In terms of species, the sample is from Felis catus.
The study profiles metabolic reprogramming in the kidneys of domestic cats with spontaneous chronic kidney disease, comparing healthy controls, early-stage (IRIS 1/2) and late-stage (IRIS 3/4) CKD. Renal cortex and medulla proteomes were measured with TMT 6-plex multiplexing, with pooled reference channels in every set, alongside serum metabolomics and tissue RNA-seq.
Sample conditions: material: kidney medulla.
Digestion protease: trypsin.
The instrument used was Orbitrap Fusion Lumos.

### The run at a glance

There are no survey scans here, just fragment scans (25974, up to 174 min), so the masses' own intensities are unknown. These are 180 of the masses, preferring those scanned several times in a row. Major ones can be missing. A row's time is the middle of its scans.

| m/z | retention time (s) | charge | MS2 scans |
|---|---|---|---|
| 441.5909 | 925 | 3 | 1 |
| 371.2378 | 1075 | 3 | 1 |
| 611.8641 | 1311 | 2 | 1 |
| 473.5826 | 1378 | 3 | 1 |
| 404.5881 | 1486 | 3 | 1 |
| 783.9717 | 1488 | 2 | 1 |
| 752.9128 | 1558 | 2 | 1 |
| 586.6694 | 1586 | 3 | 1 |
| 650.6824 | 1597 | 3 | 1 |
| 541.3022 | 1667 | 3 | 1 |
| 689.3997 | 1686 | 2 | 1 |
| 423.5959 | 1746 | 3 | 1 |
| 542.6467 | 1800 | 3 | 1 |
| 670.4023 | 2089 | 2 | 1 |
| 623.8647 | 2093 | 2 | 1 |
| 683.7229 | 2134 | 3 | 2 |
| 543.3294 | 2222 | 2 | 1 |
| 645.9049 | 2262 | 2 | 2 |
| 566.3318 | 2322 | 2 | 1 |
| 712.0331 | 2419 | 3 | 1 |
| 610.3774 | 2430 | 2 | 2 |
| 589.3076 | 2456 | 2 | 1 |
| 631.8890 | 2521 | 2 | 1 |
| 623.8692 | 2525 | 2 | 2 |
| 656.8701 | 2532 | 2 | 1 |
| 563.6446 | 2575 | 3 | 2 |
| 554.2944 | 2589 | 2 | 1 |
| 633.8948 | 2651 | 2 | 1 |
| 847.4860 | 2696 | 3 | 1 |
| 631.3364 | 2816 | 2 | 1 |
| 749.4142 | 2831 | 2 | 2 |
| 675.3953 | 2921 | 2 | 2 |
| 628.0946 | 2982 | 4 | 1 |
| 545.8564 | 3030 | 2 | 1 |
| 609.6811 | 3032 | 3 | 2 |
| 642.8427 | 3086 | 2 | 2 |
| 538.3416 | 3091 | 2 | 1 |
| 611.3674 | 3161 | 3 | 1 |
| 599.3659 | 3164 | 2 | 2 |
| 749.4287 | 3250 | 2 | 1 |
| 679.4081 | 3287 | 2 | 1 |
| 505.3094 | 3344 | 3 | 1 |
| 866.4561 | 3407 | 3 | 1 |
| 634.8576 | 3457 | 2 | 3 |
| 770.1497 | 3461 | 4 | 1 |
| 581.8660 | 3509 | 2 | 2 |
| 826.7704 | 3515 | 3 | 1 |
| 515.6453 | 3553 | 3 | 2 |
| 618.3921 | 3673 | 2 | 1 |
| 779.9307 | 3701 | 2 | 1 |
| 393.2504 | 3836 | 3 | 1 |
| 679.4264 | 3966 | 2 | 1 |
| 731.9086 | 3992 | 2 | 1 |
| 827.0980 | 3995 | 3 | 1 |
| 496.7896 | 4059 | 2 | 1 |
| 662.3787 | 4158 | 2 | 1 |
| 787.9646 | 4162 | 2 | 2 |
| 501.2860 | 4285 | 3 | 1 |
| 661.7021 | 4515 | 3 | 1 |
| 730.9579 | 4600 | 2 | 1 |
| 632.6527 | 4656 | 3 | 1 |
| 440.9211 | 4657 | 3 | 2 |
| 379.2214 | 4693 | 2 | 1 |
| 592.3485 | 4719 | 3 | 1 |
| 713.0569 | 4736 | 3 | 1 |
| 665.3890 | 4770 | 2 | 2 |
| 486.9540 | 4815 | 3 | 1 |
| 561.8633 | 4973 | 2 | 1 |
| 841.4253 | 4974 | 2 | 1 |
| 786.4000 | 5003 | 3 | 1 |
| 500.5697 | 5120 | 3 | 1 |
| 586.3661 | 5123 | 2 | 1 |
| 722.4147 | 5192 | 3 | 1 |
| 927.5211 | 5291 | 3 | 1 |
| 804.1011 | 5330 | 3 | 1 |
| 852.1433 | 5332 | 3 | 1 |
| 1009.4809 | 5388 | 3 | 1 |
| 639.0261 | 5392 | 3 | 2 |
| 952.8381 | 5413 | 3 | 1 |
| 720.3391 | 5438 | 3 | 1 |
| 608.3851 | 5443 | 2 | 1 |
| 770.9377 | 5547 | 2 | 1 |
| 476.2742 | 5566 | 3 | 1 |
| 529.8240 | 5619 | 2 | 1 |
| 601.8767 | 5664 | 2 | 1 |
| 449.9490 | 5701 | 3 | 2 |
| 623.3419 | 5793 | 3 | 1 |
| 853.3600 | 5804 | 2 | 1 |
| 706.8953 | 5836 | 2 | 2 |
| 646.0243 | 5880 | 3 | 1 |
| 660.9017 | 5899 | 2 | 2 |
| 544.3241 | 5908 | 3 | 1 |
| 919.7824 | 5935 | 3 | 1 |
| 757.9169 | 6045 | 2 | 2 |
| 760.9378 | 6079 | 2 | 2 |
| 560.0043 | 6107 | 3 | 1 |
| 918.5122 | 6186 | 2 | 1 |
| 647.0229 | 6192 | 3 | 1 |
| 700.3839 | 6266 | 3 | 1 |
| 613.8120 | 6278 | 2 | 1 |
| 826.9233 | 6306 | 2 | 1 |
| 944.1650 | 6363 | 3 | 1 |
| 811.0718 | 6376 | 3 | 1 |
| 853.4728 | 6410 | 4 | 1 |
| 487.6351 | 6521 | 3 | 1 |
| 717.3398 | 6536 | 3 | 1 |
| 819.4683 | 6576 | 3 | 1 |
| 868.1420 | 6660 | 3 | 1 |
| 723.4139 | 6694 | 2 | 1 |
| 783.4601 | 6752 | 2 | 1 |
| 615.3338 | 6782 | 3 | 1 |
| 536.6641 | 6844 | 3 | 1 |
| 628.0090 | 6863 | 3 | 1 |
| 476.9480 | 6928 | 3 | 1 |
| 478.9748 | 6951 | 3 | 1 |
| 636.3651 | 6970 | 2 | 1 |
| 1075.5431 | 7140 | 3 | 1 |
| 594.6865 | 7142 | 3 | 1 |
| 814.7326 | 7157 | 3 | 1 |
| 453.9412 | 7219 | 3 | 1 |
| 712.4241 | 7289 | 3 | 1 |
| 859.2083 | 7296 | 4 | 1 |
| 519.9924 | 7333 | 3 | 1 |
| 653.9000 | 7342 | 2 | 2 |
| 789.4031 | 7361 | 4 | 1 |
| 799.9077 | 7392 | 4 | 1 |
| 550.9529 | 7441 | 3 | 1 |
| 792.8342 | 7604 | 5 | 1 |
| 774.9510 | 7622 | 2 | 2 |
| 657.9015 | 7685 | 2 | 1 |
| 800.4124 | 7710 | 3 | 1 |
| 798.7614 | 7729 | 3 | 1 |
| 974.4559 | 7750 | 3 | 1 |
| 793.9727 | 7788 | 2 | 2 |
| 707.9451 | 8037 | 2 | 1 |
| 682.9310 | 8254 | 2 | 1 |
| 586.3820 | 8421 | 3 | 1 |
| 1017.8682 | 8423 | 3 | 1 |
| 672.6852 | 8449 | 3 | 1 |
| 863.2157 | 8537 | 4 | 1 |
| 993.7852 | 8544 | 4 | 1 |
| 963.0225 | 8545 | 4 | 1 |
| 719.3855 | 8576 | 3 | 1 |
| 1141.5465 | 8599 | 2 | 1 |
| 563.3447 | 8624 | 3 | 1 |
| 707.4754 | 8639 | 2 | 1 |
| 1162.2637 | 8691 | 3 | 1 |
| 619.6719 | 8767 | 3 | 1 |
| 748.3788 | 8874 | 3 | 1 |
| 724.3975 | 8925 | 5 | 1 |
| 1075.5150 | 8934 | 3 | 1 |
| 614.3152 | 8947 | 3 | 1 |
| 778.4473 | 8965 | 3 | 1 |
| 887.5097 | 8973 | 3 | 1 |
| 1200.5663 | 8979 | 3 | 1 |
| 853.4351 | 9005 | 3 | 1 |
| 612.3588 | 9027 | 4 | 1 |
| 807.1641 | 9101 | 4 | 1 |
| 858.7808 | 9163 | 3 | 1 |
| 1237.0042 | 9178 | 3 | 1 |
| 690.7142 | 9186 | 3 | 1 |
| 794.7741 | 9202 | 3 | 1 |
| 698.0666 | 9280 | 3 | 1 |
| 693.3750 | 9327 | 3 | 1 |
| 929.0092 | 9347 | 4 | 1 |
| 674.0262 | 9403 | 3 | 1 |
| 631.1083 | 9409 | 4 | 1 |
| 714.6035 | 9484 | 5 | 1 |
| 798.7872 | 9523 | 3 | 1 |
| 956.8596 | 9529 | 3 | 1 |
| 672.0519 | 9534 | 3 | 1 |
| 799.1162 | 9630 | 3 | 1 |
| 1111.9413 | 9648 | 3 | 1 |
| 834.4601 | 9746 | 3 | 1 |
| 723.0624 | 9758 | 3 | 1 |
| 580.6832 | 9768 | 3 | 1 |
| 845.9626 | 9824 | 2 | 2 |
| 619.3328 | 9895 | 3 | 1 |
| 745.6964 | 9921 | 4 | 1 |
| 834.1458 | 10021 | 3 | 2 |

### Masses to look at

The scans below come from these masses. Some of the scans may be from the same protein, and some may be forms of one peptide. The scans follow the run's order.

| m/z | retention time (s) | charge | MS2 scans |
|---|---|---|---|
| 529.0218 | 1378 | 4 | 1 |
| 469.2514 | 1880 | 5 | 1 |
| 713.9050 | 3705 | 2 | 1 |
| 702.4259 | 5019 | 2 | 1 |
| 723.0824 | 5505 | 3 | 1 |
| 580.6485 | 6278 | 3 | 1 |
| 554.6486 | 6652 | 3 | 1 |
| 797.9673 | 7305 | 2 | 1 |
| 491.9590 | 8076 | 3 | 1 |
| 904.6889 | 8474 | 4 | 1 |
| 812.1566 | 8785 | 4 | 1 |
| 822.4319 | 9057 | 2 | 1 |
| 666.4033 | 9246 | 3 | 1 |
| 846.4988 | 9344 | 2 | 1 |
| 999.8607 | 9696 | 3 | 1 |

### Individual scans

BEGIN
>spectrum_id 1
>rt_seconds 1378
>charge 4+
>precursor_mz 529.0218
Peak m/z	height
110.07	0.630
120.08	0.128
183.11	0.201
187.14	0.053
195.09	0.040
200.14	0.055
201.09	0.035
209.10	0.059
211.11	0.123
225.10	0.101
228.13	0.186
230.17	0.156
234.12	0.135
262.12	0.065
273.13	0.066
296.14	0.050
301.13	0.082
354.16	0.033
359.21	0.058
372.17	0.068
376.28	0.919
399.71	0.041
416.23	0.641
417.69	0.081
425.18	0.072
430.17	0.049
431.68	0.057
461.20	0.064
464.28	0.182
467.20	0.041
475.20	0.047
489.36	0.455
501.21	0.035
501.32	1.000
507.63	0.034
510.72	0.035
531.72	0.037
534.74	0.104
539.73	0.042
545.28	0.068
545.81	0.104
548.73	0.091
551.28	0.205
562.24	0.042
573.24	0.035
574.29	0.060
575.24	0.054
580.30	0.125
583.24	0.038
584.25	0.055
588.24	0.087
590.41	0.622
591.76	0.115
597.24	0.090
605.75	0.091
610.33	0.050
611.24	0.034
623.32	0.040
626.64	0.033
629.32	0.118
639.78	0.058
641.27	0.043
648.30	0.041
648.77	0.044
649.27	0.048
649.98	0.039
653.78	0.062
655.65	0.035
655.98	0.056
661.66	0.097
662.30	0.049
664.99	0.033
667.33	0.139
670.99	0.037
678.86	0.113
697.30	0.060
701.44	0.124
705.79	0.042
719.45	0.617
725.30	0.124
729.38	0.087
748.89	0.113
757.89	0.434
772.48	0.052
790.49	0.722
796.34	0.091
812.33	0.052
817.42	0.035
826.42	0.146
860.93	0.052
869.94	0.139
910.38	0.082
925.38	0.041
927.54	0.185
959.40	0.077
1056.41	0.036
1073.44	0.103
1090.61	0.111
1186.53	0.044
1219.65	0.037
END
ID: LNFSHGTHEYHAETIK(+229.16)
Certainty: 0.99
From: Pyruvate kinase PKM (PKM, P11979)
What each peak is: 110.07: Imm-H; 120.08: Imm-F; 195.09: int HG; 200.14: a2; 201.09: int AE; 209.10: int HA; 211.11: b2-NH3; 225.10: int SH; 228.13: b2; 230.17: tag ion; 234.12: int NF-CO; 262.12: int NF; 273.13: int YH-CO; 296.14: int HGT; 301.13: int YH; 354.16: int FSH-H2O; 372.17: int FSH; 376.28: y1; 425.18: int GTHE; 430.17: int HEY; 464.28: y6^2; 489.36: y2; 501.21: int EYHA; 545.81: y7^2; 551.28: y12^3; 580.30: y13^3; 590.41: y3; 610.33: y8^2; 629.32: y14^3; 653.78: b11-NH3^2; 662.30: b11^2; 667.33: y15^3; 678.86: y9^2; 701.44: y4-H2O; 719.45: y4; 729.38: y10^2; 748.89: y11-H2O^2; 757.89: y11^2; 772.48: y5-H2O; 790.49: y5; 817.42: y12-H2O^2; 826.42: y12^2; 860.93: y13-H2O^2; 869.94: y13^2; 927.54: y6; 1090.61: y7; 1186.53: b10; 1219.65: y8

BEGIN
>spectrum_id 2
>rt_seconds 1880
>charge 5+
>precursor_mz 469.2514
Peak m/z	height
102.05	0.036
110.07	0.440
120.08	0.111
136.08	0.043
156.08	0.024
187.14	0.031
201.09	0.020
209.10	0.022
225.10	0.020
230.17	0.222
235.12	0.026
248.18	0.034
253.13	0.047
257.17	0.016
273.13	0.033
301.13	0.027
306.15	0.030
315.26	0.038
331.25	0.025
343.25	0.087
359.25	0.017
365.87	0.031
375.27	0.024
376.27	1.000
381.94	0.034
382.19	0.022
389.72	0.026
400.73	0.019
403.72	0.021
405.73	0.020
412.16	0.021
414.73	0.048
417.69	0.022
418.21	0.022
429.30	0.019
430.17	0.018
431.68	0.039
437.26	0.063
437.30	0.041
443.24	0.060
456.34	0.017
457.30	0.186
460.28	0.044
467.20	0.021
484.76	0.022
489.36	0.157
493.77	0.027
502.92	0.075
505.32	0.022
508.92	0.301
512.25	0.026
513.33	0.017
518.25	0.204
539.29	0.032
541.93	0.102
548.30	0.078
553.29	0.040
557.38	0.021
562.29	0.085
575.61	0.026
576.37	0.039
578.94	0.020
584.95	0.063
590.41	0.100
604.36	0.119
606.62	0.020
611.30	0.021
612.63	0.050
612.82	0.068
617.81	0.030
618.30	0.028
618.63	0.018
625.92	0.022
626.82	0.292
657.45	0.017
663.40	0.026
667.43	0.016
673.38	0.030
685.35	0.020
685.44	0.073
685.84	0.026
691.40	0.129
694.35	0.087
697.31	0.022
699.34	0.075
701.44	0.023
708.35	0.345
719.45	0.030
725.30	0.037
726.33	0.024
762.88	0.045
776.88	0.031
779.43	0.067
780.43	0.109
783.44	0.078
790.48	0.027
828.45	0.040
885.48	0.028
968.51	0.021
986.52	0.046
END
Compared with scan 1, this peptide measures about 229.16 Da heavier. Recurring here: scan 1's y1, y2, y3, y4 and y5. Moved by the same mass, divided by the ion's charge: scan 1's b2 to 457.30, b11^2 to 776.88.
ID: (+229.16)-LNFSHGTHEYHAETIK(+229.16)
Certainty: 0.99
From: Pyruvate kinase PKM (PKM, P11979)
What each peak is: 102.05: Imm-E; 110.07: Imm-H; 120.08: Imm-F; 136.08: Imm-Y; 201.09: int AE; 209.10: int HA; 225.10: int SH; 230.17: tag ion; 273.13: int YH-CO; 301.13: int YH; 315.26: a1; 343.25: b1; 359.25: y1-NH3; 376.27: y1; 405.73: b5-H2O^2; 412.16: int HEY-H2O; 414.73: b5^2; 418.21: b9^3; 429.30: a2; 430.17: int HEY; 443.24: b6^2; 457.30: b2; 484.76: b7-H2O^2; 489.36: y2; 493.77: b7^2; 518.25: b11^3; 541.93: b12^3; 553.29: b8-H2O^2; 562.29: b8^2; 576.37: a3; 584.95: b13^3; 590.41: y3; 604.36: b3; 617.81: b9-H2O^2; 618.30: b9-NH3^2; 618.63: b14^3; 626.82: b9^2; 663.40: a4; 673.38: b4-H2O; 691.40: b4; 699.34: b10-H2O^2; 701.44: y4-H2O; 708.35: b10^2; 719.45: y4; 776.88: b11^2; 790.48: y5; 828.45: b5; 885.48: b6; 968.51: b7-H2O; 986.52: b7

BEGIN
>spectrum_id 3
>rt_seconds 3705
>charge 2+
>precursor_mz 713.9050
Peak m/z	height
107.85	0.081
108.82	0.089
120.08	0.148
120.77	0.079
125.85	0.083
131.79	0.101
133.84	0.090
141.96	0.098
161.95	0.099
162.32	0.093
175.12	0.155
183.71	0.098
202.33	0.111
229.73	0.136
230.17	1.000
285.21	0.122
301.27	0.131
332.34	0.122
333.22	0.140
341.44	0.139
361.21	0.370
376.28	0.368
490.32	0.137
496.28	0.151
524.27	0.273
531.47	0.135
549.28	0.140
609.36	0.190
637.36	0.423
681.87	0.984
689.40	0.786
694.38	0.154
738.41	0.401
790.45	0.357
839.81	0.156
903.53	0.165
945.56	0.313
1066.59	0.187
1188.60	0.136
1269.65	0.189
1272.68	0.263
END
ID: (+229.16)-MYLTPSEK(+229.16)
Certainty: 0.99
From: Cytoplasmic FMR1-interacting protein (CYFIP1, M3WIC1)
What each peak is: 230.17: tag ion; 333.22: a1; 361.21: b1; 376.28: y1; 496.28: a2; 524.27: b2; 609.36: a3; 637.36: b3; 689.40: y4; 738.41: b4; 790.45: y5; 903.53: y6; 1066.59: y7

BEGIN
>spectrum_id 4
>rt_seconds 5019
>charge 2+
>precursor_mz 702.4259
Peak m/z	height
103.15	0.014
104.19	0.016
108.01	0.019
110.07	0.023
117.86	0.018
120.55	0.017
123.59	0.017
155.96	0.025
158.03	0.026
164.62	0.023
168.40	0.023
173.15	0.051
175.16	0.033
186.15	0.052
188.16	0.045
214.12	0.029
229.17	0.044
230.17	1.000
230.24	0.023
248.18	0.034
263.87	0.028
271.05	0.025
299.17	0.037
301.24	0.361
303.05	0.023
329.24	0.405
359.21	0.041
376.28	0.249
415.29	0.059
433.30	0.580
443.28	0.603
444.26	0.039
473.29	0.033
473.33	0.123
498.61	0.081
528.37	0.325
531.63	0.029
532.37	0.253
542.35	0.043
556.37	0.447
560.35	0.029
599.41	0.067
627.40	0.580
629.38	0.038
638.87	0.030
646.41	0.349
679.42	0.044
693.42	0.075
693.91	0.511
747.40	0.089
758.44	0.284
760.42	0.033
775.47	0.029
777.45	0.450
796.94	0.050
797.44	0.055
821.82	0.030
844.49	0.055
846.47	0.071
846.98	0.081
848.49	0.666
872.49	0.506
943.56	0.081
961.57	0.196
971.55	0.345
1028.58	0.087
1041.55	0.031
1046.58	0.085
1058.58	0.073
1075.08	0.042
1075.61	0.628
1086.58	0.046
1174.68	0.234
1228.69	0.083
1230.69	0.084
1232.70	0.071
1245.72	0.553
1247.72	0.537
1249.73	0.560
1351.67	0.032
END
ID: (+229.16)-VNLAMNVGK(+229.16)
Certainty: 0.99
From: Pyruvate kinase PKM (PKM, P11979)
What each peak is: 214.12: int NV; 230.17: tag ion; 299.17: int NLA; 301.24: a1; 329.24: b1; 376.28: y1; 415.29: a2; 433.30: y2; 443.28: b2; 528.37: a3; 532.37: y3; 556.37: b3; 599.41: a4; 627.40: b4; 629.38: y4-NH3; 646.41: y4; 693.42: p-H2O^2; 693.91: p-NH3^2; 758.44: b5; 760.42: y5-NH3; 777.45: y5; 844.49: a6; 848.49: y6; 872.49: b6; 943.56: a7; 961.57: y7; 971.55: b7; 1028.58: b8; 1058.58: y8-NH3; 1075.61: y8

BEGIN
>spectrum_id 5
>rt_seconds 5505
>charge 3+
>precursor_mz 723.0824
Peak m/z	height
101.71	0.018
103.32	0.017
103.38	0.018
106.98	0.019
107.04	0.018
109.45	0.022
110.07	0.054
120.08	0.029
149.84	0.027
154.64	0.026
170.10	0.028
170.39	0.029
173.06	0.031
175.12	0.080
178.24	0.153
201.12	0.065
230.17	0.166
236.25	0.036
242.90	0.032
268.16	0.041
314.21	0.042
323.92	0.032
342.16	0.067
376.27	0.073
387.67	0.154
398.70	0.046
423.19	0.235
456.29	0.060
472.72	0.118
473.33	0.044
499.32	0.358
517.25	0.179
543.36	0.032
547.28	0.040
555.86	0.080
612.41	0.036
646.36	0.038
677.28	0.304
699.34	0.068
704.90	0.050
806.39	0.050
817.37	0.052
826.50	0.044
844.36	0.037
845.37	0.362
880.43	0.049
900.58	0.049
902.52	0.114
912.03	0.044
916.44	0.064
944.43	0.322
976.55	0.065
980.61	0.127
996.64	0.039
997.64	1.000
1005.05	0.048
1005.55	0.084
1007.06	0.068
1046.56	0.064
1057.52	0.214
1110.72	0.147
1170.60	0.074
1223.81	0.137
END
ID: (+229.16)-DGDC(+57.02)PAVLIPSK(+229.16)PLAR
Certainty: 0.99
From: Choline transporter-like protein (SLC44A2, A0ABI8AKK4)
What each peak is: 173.06: int GD; 175.12: y1; 230.17: tag ion; 268.16: int PAV; 456.29: y4; 499.32: y7^2; 517.25: b3; 555.86: y8^2; 612.41: y9^2; 677.28: b4; 817.37: a6; 845.37: b6; 900.58: y6; 912.03: y15^2; 916.44: a7; 944.43: b7; 980.61: y7-NH3; 997.64: y7; 1057.52: b8; 1110.72: y8; 1170.60: b9; 1223.81: y9

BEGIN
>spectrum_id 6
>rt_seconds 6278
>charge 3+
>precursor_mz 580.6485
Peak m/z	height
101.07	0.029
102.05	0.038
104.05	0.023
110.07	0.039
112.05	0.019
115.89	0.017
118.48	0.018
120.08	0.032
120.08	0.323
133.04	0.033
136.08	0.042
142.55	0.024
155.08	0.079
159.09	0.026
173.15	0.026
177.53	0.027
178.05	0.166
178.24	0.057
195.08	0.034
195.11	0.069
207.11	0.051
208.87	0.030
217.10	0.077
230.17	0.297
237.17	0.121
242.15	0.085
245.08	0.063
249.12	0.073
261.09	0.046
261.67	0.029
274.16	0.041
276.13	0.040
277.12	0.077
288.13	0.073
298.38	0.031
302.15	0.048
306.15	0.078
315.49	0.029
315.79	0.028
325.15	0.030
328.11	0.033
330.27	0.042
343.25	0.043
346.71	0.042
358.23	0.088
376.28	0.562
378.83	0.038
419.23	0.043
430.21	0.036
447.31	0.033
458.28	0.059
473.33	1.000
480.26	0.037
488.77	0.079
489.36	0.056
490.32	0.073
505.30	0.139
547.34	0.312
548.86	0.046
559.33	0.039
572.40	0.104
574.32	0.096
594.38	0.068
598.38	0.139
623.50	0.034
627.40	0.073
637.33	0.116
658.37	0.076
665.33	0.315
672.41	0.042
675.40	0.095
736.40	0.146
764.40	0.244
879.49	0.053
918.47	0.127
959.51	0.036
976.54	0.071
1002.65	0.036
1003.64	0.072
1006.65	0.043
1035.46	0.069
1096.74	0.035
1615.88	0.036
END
ID: (+229.16)-QFC(+57.02)VPGFQGNK(+229.16)
Certainty: 0.99
From: Choline transporter-like protein (SLC44A2, A0ABI8AKK4)
What each peak is: 101.07: Imm-Q; 120.08: Imm-F; 133.04: Imm-C(cam); 230.17: tag ion; 302.15: int PGF; 358.23: b1; 376.28: y1; 430.21: int PGFQ; 480.26: y7-NH3^2; 488.77: y7^2; 490.32: y2; 505.30: b2; 547.34: y3; 637.33: a3; 658.37: y4-NH3; 665.33: b3; 675.40: y4; 736.40: a4; 764.40: b4; 879.49: y6; 918.47: b6; 959.51: y7-NH3; 976.54: y7

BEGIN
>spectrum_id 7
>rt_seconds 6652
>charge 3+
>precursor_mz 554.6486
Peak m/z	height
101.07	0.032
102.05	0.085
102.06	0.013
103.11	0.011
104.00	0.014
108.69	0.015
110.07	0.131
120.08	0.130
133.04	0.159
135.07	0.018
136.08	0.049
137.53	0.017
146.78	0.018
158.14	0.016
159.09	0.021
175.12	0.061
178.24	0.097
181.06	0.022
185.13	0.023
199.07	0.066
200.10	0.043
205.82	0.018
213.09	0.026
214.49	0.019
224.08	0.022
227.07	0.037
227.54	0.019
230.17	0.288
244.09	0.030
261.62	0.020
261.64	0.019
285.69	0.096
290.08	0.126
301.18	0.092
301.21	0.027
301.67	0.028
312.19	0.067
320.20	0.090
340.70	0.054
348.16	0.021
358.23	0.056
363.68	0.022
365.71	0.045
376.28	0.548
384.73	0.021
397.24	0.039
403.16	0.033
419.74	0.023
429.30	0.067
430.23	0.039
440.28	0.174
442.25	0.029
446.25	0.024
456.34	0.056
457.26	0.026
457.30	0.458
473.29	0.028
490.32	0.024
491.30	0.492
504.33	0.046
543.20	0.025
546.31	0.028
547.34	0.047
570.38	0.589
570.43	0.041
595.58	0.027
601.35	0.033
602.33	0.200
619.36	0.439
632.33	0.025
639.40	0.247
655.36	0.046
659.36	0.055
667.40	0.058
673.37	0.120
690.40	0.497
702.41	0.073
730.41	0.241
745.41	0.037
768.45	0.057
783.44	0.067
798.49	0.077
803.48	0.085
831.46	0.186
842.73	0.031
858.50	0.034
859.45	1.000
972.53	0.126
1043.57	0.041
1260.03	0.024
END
ID: (+229.16)-AGVLC(+57.02)ELAQDK(+229.16)
Certainty: 0.99
From: Catenin beta 1 (CTNNB1, A0ABI7WMP4)
What each peak is: 101.07: Imm-Q; 102.05: Imm-E; 133.04: Imm-C(cam); 185.13: int LA; 200.10: int AQ; 230.17: tag ion; 244.09: int QD; 290.08: int C(+57.02)E; 301.18: y3-H2O^2; 301.21: b1; 301.67: y3-NH3^2; 358.23: b2; 376.28: y1; 403.16: int LC(+57.02)E; 429.30: a3; 457.30: b3; 473.29: y2-H2O; 491.30: y2; 570.38: b4; 601.35: y3-H2O; 602.33: y3-NH3; 619.36: y3; 673.37: y4-NH3; 690.40: y4; 702.41: a5; 730.41: b5; 803.48: y5; 831.46: a6; 859.45: b6; 972.53: b7; 1043.57: b8

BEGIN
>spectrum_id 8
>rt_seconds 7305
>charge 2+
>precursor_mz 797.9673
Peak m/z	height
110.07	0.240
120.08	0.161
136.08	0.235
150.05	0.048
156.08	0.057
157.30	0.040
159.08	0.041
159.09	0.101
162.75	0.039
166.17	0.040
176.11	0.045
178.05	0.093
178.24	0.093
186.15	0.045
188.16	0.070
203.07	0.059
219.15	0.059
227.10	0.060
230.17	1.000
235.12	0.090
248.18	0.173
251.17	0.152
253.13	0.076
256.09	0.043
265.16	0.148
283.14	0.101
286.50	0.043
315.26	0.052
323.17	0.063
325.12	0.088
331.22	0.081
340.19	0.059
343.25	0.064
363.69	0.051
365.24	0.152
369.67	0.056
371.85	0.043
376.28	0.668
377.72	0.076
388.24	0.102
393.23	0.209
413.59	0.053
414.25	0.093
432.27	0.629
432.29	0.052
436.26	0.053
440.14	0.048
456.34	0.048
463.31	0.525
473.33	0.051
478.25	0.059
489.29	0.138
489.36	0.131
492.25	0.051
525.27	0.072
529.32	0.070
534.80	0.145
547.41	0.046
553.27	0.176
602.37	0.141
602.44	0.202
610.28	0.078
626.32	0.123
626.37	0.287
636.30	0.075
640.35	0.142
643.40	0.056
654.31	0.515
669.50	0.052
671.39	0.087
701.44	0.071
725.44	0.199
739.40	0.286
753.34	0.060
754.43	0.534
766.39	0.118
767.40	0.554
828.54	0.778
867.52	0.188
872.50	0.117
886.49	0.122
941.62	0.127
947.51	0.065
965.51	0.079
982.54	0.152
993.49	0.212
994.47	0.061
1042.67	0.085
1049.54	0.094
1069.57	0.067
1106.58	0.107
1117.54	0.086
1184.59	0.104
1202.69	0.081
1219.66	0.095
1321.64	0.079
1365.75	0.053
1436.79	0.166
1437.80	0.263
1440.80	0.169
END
ID: (+229.16)-YC(+57.02)TLPEILK(+229.16)
Certainty: 0.99
From: phytanoyl-CoA dioxygenase (PHYH, A0ABI7XLP3)
What each peak is: 136.08: Imm-Y; 230.17: tag ion; 340.19: int LPE; 365.24: a1; 376.28: y1; 393.23: b1; 489.36: y2; 525.27: a2; 553.27: b2; 602.44: y3; 626.32: a3; 636.30: b3-H2O; 654.31: b3; 739.40: a4; 767.40: b4; 828.54: y5; 941.62: y6; 993.49: b6; 1042.67: y7; 1106.58: b7; 1202.69: y8; 1219.66: b8

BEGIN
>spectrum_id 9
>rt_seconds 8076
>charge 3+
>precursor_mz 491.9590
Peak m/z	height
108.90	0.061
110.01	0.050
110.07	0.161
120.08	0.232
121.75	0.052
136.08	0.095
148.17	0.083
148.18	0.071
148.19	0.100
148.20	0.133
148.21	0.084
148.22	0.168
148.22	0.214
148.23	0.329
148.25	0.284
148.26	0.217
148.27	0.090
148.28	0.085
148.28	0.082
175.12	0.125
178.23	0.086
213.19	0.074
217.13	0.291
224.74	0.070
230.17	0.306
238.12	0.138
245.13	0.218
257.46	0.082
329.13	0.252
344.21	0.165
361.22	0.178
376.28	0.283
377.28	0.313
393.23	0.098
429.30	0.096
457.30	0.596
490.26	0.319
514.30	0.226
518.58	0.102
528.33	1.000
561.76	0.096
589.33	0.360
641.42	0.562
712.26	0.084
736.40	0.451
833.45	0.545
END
ID: (+229.16)-NLALPFVEVSR
Certainty: 0.99
From: Indoleamine 2,3-dioxygenase 2 (IDO2, A0ABI7ZW71)
What each peak is: 120.08: Imm-F; 175.12: y1; 230.17: tag ion; 245.13: y2-NH3; 344.21: b1; 361.22: y3; 429.30: a2; 457.30: b2; 490.26: y4; 528.33: b3; 589.33: y5; 641.42: b4; 736.40: y6; 833.45: y7

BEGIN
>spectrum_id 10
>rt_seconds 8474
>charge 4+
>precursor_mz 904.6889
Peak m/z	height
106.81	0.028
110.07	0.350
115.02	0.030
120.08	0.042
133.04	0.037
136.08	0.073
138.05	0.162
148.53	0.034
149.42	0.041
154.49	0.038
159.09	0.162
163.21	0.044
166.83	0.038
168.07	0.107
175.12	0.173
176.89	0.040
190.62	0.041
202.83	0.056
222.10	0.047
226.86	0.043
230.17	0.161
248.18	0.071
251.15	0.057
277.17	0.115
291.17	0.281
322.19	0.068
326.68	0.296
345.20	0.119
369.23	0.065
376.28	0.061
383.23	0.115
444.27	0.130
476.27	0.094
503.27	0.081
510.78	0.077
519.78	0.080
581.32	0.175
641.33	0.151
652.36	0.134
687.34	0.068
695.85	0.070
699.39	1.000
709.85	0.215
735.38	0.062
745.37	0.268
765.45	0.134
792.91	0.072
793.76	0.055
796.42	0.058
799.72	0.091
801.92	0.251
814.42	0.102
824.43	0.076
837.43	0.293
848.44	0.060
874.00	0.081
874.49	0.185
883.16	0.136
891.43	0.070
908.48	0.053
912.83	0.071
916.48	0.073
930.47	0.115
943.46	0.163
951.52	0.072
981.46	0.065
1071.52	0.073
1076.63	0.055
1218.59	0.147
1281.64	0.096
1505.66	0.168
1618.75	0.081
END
ID: (+229.16)-DVHALWSNEHALAWHLGDDFQEDPVAWAR isolated at M+1
Certainty: 0.99
From: Sushi domain containing 2 (SUSD2, A0ABI7ZJR8)
What each peak is: 110.07: Imm-H; 120.08: Imm-F; 159.09: Imm-W; 175.12: y1; 230.17: tag ion; 251.15: int HL; 291.17: b3^2; 322.19: int HAL; 326.68: b4^2; 345.20: b1; 383.23: b5^2; 444.27: b2; 476.27: b6^2; 503.27: y4; 510.78: b7-H2O^2; 519.78: b7^2; 581.32: b3; 641.33: b9^2; 652.36: b4; 699.39: y6; 709.85: b10^2; 745.37: b11^2; 765.45: b5; 792.91: b12-H2O^2; 796.42: y7-H2O; 799.72: b19^3; 801.92: b12^2; 814.42: y7; 837.43: b13^2; 891.43: b21^3; 930.47: b14^2; 943.46: y8; 951.52: b6; 1071.52: y9; 1218.59: y10; 1281.64: b9; 1505.66: y13; 1618.75: y14

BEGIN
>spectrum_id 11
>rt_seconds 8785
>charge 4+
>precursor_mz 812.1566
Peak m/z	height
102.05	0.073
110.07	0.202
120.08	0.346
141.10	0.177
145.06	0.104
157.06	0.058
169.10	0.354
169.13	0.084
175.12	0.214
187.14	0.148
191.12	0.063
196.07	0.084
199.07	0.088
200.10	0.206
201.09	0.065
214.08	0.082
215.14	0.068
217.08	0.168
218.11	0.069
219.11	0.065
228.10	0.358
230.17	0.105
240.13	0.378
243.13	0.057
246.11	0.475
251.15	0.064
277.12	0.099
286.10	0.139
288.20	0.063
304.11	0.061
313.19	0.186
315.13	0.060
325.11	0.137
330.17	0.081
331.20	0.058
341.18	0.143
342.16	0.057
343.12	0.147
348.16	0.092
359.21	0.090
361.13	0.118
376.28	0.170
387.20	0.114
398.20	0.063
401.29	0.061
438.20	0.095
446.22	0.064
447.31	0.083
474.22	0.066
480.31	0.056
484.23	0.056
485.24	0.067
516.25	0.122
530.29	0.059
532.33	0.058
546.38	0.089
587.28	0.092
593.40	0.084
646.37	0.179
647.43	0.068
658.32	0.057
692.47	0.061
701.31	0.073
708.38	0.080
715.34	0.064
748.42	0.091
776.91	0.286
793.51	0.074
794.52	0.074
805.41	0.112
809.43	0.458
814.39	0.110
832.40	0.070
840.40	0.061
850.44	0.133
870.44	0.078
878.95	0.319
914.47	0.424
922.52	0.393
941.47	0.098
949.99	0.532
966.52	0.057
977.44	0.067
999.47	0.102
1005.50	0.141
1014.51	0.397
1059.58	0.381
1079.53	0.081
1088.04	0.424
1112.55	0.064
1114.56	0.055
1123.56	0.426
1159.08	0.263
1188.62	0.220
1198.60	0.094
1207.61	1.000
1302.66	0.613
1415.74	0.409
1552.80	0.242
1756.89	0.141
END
ID: SGTIGSSELPAAFEAAGFHLNEHLYNMIIR
Certainty: 0.99
From: EF-hand domain-containing protein (PCYOX1, A0ABI7ZTT2)
What each peak is: 102.05: Imm-E; 110.07: Imm-H; 120.08: Imm-F; 141.10: int PA-CO; 145.06: b2; 169.10: int PA; 175.12: y1; 187.14: int TI-CO; 191.12: int AF-CO; 199.07: int SE-H2O; 200.10: int AAG; 201.09: int EA; 215.14: int TI; 217.08: int SE; 218.11: a3; 219.11: int AF; 228.10: b3-H2O; 240.13: int PAA; 243.13: int EL; 246.11: b3; 251.15: int HL; 277.12: int FE; 286.10: int SSE-H2O; 288.20: y2; 304.11: int SSE; 330.17: int SEL; 341.18: b4-H2O; 342.16: int GFH; 348.16: int AFE; 361.13: int GSSE; 387.20: int PAAF; 398.20: b5-H2O; 401.29: y3; 485.24: b6-H2O; 516.25: int PAAFE; 530.29: y8^2; 532.33: y4; 587.28: int PAAFEA; 646.37: y5; 701.31: b8-H2O; 708.38: y11^2; 776.91: y12^2; 805.41: y21^3; 809.43: y6; 814.39: b9-H2O; 832.40: b9; 850.44: y13^2; 870.44: y14-NH3^2; 878.95: y14^2; 914.47: y15^2; 922.52: y7; 941.47: y16-NH3^2; 949.99: y16^2; 1005.50: y17-H2O^2; 1014.51: y17^2; 1059.58: y8; 1079.53: y18-NH3^2; 1088.04: y18^2; 1114.56: y19-H2O^2; 1123.56: y19^2; 1159.08: y20^2; 1188.62: y9; 1198.60: y21-H2O^2; 1207.61: y21^2; 1302.66: y10; 1415.74: y11; 1552.80: y12; 1756.89: y14

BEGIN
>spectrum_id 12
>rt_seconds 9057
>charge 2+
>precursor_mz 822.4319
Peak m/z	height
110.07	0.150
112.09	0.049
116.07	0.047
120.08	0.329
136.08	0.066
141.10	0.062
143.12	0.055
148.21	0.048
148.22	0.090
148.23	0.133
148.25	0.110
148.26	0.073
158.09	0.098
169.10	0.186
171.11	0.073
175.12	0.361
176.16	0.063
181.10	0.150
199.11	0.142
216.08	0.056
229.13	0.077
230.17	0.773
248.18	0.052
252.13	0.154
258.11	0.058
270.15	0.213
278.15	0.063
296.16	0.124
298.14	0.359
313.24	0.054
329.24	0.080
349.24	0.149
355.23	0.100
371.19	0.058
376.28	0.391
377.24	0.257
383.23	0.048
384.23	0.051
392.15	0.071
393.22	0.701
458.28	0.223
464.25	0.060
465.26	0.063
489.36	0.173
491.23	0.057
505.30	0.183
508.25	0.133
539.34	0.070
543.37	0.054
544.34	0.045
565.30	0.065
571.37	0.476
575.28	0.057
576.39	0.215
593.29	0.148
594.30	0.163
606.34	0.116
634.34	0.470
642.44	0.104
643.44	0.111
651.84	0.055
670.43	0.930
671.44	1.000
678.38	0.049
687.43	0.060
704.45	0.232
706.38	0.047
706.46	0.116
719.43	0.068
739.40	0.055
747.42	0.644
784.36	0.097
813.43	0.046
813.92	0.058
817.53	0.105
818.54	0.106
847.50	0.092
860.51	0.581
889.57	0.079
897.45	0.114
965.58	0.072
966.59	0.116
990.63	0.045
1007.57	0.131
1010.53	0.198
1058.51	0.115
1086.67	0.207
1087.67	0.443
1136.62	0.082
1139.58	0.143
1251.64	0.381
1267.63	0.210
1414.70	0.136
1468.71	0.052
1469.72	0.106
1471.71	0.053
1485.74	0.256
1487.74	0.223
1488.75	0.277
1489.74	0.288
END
ID: (+229.16)-FQELIFEDFAR
Certainty: 0.99
From: PH domain-containing protein (NIBAN2, A0ABI7ZUD5)
What each peak is: 112.09: Imm-R-NH3; 120.08: Imm-F; 158.09: y1-NH3; 175.12: y1; 229.13: y2-NH3; 230.17: tag ion; 349.24: a1; 371.19: int QEL; 377.24: b1; 392.15: int FED; 393.22: y3; 491.23: y4-NH3; 505.30: b2; 508.25: y4; 606.34: a3; 634.34: b3; 719.43: a4; 747.42: b4; 784.36: y6; 813.43: p-H2O^2; 813.92: p-NH3^2; 860.51: b5; 897.45: y7; 1007.57: b6; 1010.53: y8; 1136.62: b7; 1139.58: y9; 1251.64: b8; 1267.63: y10
Probable co-eluting peptide: (+229.16)-VELVPPTPAEIPTAIQSLK(+229.16) [z=3] - 376.28: y1; 458.28: b2; 489.36: y2; 571.37: b3; 576.39: y3; 670.43: b4; 704.45: y4; 817.53: y5; 965.58: b7; 1086.67: y8

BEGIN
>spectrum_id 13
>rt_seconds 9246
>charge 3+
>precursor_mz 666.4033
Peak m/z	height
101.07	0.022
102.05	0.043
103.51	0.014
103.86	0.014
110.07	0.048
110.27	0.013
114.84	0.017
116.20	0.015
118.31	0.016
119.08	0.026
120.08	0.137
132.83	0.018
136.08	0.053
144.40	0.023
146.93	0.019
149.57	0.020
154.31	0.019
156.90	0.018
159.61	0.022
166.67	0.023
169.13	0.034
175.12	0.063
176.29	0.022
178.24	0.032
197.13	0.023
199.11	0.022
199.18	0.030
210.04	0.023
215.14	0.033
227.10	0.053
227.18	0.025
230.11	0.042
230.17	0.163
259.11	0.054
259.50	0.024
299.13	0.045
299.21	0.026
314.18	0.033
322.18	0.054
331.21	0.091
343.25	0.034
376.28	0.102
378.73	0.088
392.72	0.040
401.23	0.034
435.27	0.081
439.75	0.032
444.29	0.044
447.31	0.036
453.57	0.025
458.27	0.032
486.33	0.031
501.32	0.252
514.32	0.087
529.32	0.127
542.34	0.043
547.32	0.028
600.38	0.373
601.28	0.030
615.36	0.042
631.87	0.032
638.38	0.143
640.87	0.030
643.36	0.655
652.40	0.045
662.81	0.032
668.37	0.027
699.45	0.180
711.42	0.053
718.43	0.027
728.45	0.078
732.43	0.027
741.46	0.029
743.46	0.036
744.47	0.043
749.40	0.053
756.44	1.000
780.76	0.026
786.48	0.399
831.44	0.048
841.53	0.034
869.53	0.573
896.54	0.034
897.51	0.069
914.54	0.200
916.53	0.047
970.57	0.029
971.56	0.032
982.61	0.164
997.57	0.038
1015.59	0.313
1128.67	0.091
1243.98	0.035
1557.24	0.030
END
ID: (+229.16)-GNLELILTQSVVGLGVR
Certainty: 0.99
From: Large ribosomal subunit protein bL9m (MRPL9, A0ABI7ZCY4)
What each peak is: 101.07: Imm-Q; 102.05: Imm-E; 175.12: y1; 197.13: int LT-H2O; 199.18: int LI-CO; 215.14: int LT; 227.18: int LI; 230.11: int TQ; 230.17: tag ion; 314.18: y3-NH3; 331.21: y3; 401.23: b2; 444.29: y4; 486.33: a3; 501.32: y5; 514.32: b3; 600.38: y6; 615.36: a4; 643.36: b4; 699.45: y7; 728.45: a5; 756.44: b5; 786.48: y8; 841.53: a6; 869.53: b6; 896.54: y9-H2O; 897.51: y9-NH3; 914.54: y9; 982.61: b7; 997.57: y10-H2O; 1015.59: y10; 1128.67: y11

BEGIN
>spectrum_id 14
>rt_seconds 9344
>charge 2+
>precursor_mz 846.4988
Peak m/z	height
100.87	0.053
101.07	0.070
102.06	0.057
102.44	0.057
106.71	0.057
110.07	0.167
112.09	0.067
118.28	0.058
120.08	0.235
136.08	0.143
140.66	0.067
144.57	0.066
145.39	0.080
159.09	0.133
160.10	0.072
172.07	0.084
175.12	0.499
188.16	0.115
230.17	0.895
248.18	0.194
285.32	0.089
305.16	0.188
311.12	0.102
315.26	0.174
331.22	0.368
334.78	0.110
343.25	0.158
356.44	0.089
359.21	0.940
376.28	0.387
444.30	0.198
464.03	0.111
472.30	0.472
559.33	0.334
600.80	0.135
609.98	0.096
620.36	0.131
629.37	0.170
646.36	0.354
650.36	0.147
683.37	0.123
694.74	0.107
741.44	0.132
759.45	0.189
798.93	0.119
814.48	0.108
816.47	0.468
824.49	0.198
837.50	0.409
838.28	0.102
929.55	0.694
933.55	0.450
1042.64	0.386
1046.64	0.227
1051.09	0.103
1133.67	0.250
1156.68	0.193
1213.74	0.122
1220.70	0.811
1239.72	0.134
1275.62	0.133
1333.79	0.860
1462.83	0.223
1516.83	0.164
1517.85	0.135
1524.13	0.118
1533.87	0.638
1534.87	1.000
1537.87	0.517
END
ID: (+229.16)-ELSSLGLLNTLFR
Certainty: 0.99
From: MYB binding protein 1a (MYBBP1A, A0ABI8AC58)
What each peak is: 102.06: Imm-E; 112.09: Imm-R-NH3; 120.08: Imm-F; 175.12: y1; 230.17: tag ion; 305.16: y2-NH3; 331.22: a1; 359.21: b1; 444.30: a2; 472.30: b2; 559.33: b3; 646.36: b4; 650.36: y5; 741.44: b5-H2O; 759.45: b5; 816.47: b6; 837.50: p-H2O^2; 929.55: b7; 933.55: y8; 1042.64: b8; 1046.64: y9; 1133.67: y10; 1156.68: b9; 1220.70: y11; 1239.72: b10-H2O; 1333.79: y12

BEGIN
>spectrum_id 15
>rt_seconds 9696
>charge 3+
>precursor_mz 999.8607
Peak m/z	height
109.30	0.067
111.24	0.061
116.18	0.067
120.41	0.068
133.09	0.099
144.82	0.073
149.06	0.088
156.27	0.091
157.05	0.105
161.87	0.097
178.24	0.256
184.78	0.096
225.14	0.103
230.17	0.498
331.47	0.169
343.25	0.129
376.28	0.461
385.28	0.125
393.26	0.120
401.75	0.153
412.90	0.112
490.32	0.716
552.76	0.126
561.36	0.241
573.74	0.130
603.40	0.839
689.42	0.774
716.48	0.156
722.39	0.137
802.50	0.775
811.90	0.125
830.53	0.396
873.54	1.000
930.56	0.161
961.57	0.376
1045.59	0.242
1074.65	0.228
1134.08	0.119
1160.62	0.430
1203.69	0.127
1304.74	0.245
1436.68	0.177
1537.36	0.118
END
ID: (+229.16)-LFAQLAGDDM(+15.99)EVSATELMNILNK(+229.16)
Certainty: 0.99
From: EF-hand domain-containing protein (PCYOX1, A0ABI7ZTT2)
What each peak is: 230.17: tag ion; 343.25: b1; 376.28: y1; 490.32: b2; 561.36: b3; 603.40: y3; 689.42: b4; 716.48: y4; 802.50: b5; 830.53: y5; 873.54: b6; 930.56: b7; 961.57: y6; 1045.59: b8; 1074.65: y7; 1160.62: b9; 1203.69: y8; 1304.74: y9; 1436.68: b11

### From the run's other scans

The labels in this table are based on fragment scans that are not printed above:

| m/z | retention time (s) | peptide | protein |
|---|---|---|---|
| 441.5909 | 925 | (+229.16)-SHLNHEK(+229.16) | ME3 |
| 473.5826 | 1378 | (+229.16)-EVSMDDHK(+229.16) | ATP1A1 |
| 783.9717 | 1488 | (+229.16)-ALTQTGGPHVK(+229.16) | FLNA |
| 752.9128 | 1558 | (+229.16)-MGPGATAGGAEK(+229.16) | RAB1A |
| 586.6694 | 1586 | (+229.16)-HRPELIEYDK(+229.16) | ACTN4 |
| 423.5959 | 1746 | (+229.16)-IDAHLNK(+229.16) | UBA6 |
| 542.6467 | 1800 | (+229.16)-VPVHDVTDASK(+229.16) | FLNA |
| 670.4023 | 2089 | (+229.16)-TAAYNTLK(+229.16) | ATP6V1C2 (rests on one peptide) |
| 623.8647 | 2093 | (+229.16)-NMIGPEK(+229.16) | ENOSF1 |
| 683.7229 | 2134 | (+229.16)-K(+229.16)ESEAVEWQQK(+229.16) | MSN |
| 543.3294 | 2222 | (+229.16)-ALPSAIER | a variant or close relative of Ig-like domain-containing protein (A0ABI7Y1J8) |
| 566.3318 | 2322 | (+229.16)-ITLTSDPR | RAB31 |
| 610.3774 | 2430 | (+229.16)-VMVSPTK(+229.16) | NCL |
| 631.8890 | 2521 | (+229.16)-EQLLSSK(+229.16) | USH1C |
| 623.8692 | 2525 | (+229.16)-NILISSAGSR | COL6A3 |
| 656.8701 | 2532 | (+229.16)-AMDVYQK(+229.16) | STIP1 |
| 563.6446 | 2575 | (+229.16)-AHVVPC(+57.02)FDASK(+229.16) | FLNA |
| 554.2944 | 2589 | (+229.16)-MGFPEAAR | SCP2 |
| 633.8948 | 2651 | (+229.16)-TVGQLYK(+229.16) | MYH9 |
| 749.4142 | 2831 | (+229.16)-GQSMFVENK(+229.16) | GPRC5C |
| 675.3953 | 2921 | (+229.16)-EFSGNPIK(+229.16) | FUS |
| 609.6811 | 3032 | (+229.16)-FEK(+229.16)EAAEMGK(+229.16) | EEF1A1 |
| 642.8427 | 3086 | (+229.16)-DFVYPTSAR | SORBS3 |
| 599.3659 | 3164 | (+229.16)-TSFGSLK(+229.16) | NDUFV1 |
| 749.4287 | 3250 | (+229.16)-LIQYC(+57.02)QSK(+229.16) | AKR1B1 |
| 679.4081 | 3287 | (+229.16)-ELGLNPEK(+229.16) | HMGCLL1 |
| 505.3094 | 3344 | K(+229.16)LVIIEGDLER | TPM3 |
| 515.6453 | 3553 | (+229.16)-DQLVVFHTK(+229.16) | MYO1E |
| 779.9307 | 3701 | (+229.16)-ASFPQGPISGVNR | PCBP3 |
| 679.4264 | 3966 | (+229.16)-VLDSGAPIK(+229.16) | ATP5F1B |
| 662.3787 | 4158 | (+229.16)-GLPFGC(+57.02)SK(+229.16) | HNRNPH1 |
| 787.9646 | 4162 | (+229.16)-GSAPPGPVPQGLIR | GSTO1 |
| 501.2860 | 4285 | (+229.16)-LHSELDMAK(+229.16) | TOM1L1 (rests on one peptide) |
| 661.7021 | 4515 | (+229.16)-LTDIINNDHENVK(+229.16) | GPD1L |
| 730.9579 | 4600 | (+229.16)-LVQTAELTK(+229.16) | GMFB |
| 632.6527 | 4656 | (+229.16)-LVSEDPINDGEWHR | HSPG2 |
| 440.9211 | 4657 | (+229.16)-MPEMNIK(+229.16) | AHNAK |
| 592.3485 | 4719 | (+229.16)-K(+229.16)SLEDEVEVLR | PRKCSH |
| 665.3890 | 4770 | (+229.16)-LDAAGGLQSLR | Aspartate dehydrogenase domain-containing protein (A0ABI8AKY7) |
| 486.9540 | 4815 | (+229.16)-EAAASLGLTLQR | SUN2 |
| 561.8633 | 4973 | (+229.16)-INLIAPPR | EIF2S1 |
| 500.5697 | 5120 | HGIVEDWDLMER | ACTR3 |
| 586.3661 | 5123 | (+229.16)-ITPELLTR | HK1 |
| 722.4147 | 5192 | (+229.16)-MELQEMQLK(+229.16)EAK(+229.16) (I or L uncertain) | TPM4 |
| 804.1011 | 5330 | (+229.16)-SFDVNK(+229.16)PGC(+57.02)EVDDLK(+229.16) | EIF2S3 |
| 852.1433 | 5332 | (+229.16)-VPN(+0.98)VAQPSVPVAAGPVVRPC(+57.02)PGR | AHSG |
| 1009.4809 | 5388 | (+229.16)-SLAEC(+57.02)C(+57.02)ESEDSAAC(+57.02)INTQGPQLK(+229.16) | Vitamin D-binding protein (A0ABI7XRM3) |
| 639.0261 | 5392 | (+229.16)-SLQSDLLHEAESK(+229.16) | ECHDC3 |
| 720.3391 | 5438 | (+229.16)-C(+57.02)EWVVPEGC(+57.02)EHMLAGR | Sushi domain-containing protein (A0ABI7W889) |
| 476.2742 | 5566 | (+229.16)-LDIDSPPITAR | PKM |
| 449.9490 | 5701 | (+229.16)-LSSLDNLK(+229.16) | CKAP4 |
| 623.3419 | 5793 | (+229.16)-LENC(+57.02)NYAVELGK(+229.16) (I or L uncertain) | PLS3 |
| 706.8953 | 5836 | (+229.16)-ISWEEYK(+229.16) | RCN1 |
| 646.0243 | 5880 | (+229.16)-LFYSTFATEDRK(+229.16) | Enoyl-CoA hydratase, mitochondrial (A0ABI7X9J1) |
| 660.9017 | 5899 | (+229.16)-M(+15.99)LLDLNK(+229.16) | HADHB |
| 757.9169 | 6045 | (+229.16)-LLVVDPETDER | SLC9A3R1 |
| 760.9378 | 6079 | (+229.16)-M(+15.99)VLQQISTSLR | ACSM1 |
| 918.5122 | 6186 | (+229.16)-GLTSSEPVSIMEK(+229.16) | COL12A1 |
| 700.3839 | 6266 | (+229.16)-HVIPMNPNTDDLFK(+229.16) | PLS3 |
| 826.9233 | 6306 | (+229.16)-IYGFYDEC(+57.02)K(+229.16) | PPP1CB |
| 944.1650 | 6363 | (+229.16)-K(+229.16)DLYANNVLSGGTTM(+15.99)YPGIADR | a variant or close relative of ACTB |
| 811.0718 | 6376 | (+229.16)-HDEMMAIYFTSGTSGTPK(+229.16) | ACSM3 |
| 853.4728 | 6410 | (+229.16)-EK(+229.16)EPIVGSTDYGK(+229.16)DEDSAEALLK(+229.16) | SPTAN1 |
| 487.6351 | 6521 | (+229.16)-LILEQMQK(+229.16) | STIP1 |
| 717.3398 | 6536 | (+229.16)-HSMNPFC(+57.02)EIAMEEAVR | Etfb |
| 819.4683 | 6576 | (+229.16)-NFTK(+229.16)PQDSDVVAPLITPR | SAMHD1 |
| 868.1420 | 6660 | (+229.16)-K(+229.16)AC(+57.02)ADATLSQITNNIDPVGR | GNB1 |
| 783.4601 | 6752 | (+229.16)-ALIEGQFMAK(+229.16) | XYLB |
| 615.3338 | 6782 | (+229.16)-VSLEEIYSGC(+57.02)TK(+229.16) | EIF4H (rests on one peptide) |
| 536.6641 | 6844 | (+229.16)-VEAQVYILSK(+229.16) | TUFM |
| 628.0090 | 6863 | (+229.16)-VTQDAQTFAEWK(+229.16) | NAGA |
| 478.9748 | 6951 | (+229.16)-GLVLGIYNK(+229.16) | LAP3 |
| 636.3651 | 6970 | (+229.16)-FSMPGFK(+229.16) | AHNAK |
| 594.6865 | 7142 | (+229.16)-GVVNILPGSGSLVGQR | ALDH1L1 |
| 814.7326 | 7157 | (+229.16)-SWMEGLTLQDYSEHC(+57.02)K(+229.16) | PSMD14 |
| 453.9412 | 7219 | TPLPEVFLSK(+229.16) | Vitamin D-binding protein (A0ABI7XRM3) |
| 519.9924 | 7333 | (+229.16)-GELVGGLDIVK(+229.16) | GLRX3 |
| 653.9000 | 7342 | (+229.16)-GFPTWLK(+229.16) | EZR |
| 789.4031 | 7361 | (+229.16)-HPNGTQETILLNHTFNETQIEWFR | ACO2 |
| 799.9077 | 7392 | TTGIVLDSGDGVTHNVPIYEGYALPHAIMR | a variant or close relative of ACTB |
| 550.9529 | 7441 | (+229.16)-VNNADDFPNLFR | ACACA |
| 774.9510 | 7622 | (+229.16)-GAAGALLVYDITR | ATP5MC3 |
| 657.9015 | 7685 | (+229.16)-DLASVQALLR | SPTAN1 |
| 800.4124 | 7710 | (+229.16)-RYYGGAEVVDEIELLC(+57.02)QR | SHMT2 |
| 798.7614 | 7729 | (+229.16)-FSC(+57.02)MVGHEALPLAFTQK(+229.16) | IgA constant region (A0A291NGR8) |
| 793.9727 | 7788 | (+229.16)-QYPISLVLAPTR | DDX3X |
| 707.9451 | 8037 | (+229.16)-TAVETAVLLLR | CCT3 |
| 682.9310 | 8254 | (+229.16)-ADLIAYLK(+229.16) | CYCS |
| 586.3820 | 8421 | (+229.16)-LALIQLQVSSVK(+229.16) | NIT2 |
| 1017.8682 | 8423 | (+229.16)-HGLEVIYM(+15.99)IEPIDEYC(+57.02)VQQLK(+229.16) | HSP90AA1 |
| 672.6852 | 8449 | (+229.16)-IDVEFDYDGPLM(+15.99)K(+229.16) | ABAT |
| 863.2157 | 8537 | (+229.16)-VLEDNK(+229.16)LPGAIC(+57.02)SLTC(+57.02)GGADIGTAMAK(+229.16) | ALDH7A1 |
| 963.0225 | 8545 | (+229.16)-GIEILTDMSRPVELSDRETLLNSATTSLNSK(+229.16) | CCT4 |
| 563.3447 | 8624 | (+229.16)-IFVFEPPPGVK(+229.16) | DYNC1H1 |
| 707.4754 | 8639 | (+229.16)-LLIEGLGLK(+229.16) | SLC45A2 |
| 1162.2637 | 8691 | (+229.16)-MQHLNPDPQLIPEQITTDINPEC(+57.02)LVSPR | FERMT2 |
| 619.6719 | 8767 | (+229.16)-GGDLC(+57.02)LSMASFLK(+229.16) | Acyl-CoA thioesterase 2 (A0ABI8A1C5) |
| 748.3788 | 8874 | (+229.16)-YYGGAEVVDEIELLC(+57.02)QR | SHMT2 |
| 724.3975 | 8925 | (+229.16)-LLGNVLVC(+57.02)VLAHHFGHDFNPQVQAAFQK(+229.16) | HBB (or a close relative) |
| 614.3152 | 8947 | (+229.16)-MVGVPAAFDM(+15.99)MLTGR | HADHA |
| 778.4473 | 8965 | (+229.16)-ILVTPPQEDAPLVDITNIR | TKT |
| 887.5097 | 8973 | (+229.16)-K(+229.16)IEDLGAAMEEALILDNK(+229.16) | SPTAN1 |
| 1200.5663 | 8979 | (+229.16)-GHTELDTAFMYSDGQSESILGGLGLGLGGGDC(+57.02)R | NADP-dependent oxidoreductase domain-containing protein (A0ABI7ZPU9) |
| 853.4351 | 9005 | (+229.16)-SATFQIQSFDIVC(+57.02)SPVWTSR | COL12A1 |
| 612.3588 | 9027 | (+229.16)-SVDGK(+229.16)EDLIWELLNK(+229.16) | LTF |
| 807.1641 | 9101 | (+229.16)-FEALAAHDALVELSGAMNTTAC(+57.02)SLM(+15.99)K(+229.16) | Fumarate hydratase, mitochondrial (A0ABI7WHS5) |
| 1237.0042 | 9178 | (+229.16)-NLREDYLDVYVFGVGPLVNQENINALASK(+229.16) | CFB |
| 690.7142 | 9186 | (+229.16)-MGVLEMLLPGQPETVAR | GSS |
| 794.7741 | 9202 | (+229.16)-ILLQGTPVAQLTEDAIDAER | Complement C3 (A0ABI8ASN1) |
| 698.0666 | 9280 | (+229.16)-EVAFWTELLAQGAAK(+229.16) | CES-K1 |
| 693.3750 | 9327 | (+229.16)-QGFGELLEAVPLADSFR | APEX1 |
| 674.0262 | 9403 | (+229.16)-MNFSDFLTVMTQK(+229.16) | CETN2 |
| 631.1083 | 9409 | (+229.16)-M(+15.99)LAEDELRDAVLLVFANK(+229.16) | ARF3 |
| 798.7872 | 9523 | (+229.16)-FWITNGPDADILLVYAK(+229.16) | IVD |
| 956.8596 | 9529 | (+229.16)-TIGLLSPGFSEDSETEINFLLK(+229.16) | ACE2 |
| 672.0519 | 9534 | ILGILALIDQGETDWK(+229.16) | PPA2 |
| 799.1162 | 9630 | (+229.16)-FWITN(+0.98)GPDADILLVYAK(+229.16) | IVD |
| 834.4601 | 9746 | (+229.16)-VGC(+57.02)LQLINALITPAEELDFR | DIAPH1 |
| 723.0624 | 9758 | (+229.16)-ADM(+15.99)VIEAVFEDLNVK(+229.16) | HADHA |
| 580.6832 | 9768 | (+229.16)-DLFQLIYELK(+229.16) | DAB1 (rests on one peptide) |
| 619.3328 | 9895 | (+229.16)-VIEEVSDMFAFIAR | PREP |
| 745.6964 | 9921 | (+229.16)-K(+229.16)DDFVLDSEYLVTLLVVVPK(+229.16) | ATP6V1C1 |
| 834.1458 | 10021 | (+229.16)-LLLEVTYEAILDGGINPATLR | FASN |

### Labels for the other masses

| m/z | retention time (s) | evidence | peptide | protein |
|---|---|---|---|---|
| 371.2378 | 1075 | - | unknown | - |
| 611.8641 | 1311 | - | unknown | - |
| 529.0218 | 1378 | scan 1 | LNFSHGTHEYHAETIK(+229.16) | PKM |
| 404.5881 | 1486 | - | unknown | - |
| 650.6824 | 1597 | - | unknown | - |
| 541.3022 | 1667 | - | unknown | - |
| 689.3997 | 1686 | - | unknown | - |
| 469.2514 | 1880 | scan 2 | (+229.16)-LNFSHGTHEYHAETIK(+229.16) | PKM |
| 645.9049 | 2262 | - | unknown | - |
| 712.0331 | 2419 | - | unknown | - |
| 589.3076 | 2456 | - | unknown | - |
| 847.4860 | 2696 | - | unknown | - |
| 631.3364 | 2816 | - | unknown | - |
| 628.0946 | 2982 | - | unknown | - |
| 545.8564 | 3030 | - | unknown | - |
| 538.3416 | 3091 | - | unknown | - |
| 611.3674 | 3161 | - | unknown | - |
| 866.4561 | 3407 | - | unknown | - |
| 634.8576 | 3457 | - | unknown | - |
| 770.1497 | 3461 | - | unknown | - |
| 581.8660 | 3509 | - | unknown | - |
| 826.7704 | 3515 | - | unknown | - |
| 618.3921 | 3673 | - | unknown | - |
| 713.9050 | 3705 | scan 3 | (+229.16)-MYLTPSEK(+229.16) | CYFIP1 |
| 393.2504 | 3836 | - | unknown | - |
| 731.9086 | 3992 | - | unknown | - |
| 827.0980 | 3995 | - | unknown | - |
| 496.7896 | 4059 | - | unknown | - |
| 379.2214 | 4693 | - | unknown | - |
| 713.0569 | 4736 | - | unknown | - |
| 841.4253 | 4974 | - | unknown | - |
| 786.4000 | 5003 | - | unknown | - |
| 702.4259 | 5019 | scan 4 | (+229.16)-VNLAMNVGK(+229.16) | PKM |
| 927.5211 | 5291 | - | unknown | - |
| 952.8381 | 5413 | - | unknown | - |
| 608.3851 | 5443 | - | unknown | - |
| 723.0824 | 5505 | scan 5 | (+229.16)-DGDC(+57.02)PAVLIPSK(+229.16)PLAR | SLC44A2 |
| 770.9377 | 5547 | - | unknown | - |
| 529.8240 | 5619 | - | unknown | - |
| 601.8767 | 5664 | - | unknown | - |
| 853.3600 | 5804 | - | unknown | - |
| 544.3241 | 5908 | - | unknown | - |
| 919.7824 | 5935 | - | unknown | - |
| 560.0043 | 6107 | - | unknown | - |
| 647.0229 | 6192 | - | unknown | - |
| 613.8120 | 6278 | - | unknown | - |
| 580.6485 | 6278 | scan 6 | (+229.16)-QFC(+57.02)VPGFQGNK(+229.16) | SLC44A2 |
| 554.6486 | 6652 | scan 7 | (+229.16)-AGVLC(+57.02)ELAQDK(+229.16) | CTNNB1 |
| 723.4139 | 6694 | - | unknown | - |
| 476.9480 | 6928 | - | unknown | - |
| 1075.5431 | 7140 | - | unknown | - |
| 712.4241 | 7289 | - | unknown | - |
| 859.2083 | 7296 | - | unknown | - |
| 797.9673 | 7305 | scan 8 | (+229.16)-YC(+57.02)TLPEILK(+229.16) | PHYH |
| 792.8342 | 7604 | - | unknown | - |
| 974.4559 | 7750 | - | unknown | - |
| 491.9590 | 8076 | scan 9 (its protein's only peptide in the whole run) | (+229.16)-NLALPFVEVSR | IDO2 (rests on one peptide) |
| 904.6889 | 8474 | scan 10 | (+229.16)-DVHALWSNEHALAWHLGDDFQEDPVAWAR isolated at M+1 | SUSD2 |
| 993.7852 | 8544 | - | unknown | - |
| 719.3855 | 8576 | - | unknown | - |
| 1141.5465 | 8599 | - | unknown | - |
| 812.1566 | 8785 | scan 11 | SGTIGSSELPAAFEAAGFHLNEHLYNMIIR | PCYOX1 |
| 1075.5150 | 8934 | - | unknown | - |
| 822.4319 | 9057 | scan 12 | (+229.16)-FQELIFEDFAR | NIBAN2 |
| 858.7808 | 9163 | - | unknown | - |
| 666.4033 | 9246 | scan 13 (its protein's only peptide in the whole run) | (+229.16)-GNLELILTQSVVGLGVR | MRPL9 (rests on one peptide) |
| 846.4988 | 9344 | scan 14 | (+229.16)-ELSSLGLLNTLFR | MYBBP1A |
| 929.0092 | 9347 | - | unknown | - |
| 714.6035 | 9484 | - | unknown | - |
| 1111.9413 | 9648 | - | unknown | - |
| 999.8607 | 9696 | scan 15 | (+229.16)-LFAQLAGDDM(+15.99)EVSATELMNILNK(+229.16) | PCYOX1 |
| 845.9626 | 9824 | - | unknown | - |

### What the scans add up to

- Scans 1, 2 and 4: 2 peptides of Pyruvate kinase PKM (PKM, P11979). These scans cover residues 74-89 and 490-498 of its 531 residues.
- Scans 5 and 6: 2 peptides of Choline transporter-like protein (SLC44A2, A0ABI8AKK4). These scans cover residues 137-147 and 155-170 of its 711 residues.
- Scans 11 and 15: 2 peptides of EF-hand domain-containing protein (PCYOX1, A0ABI7ZTT2). These scans cover residues 130-152 and 212-241 of its 294 residues.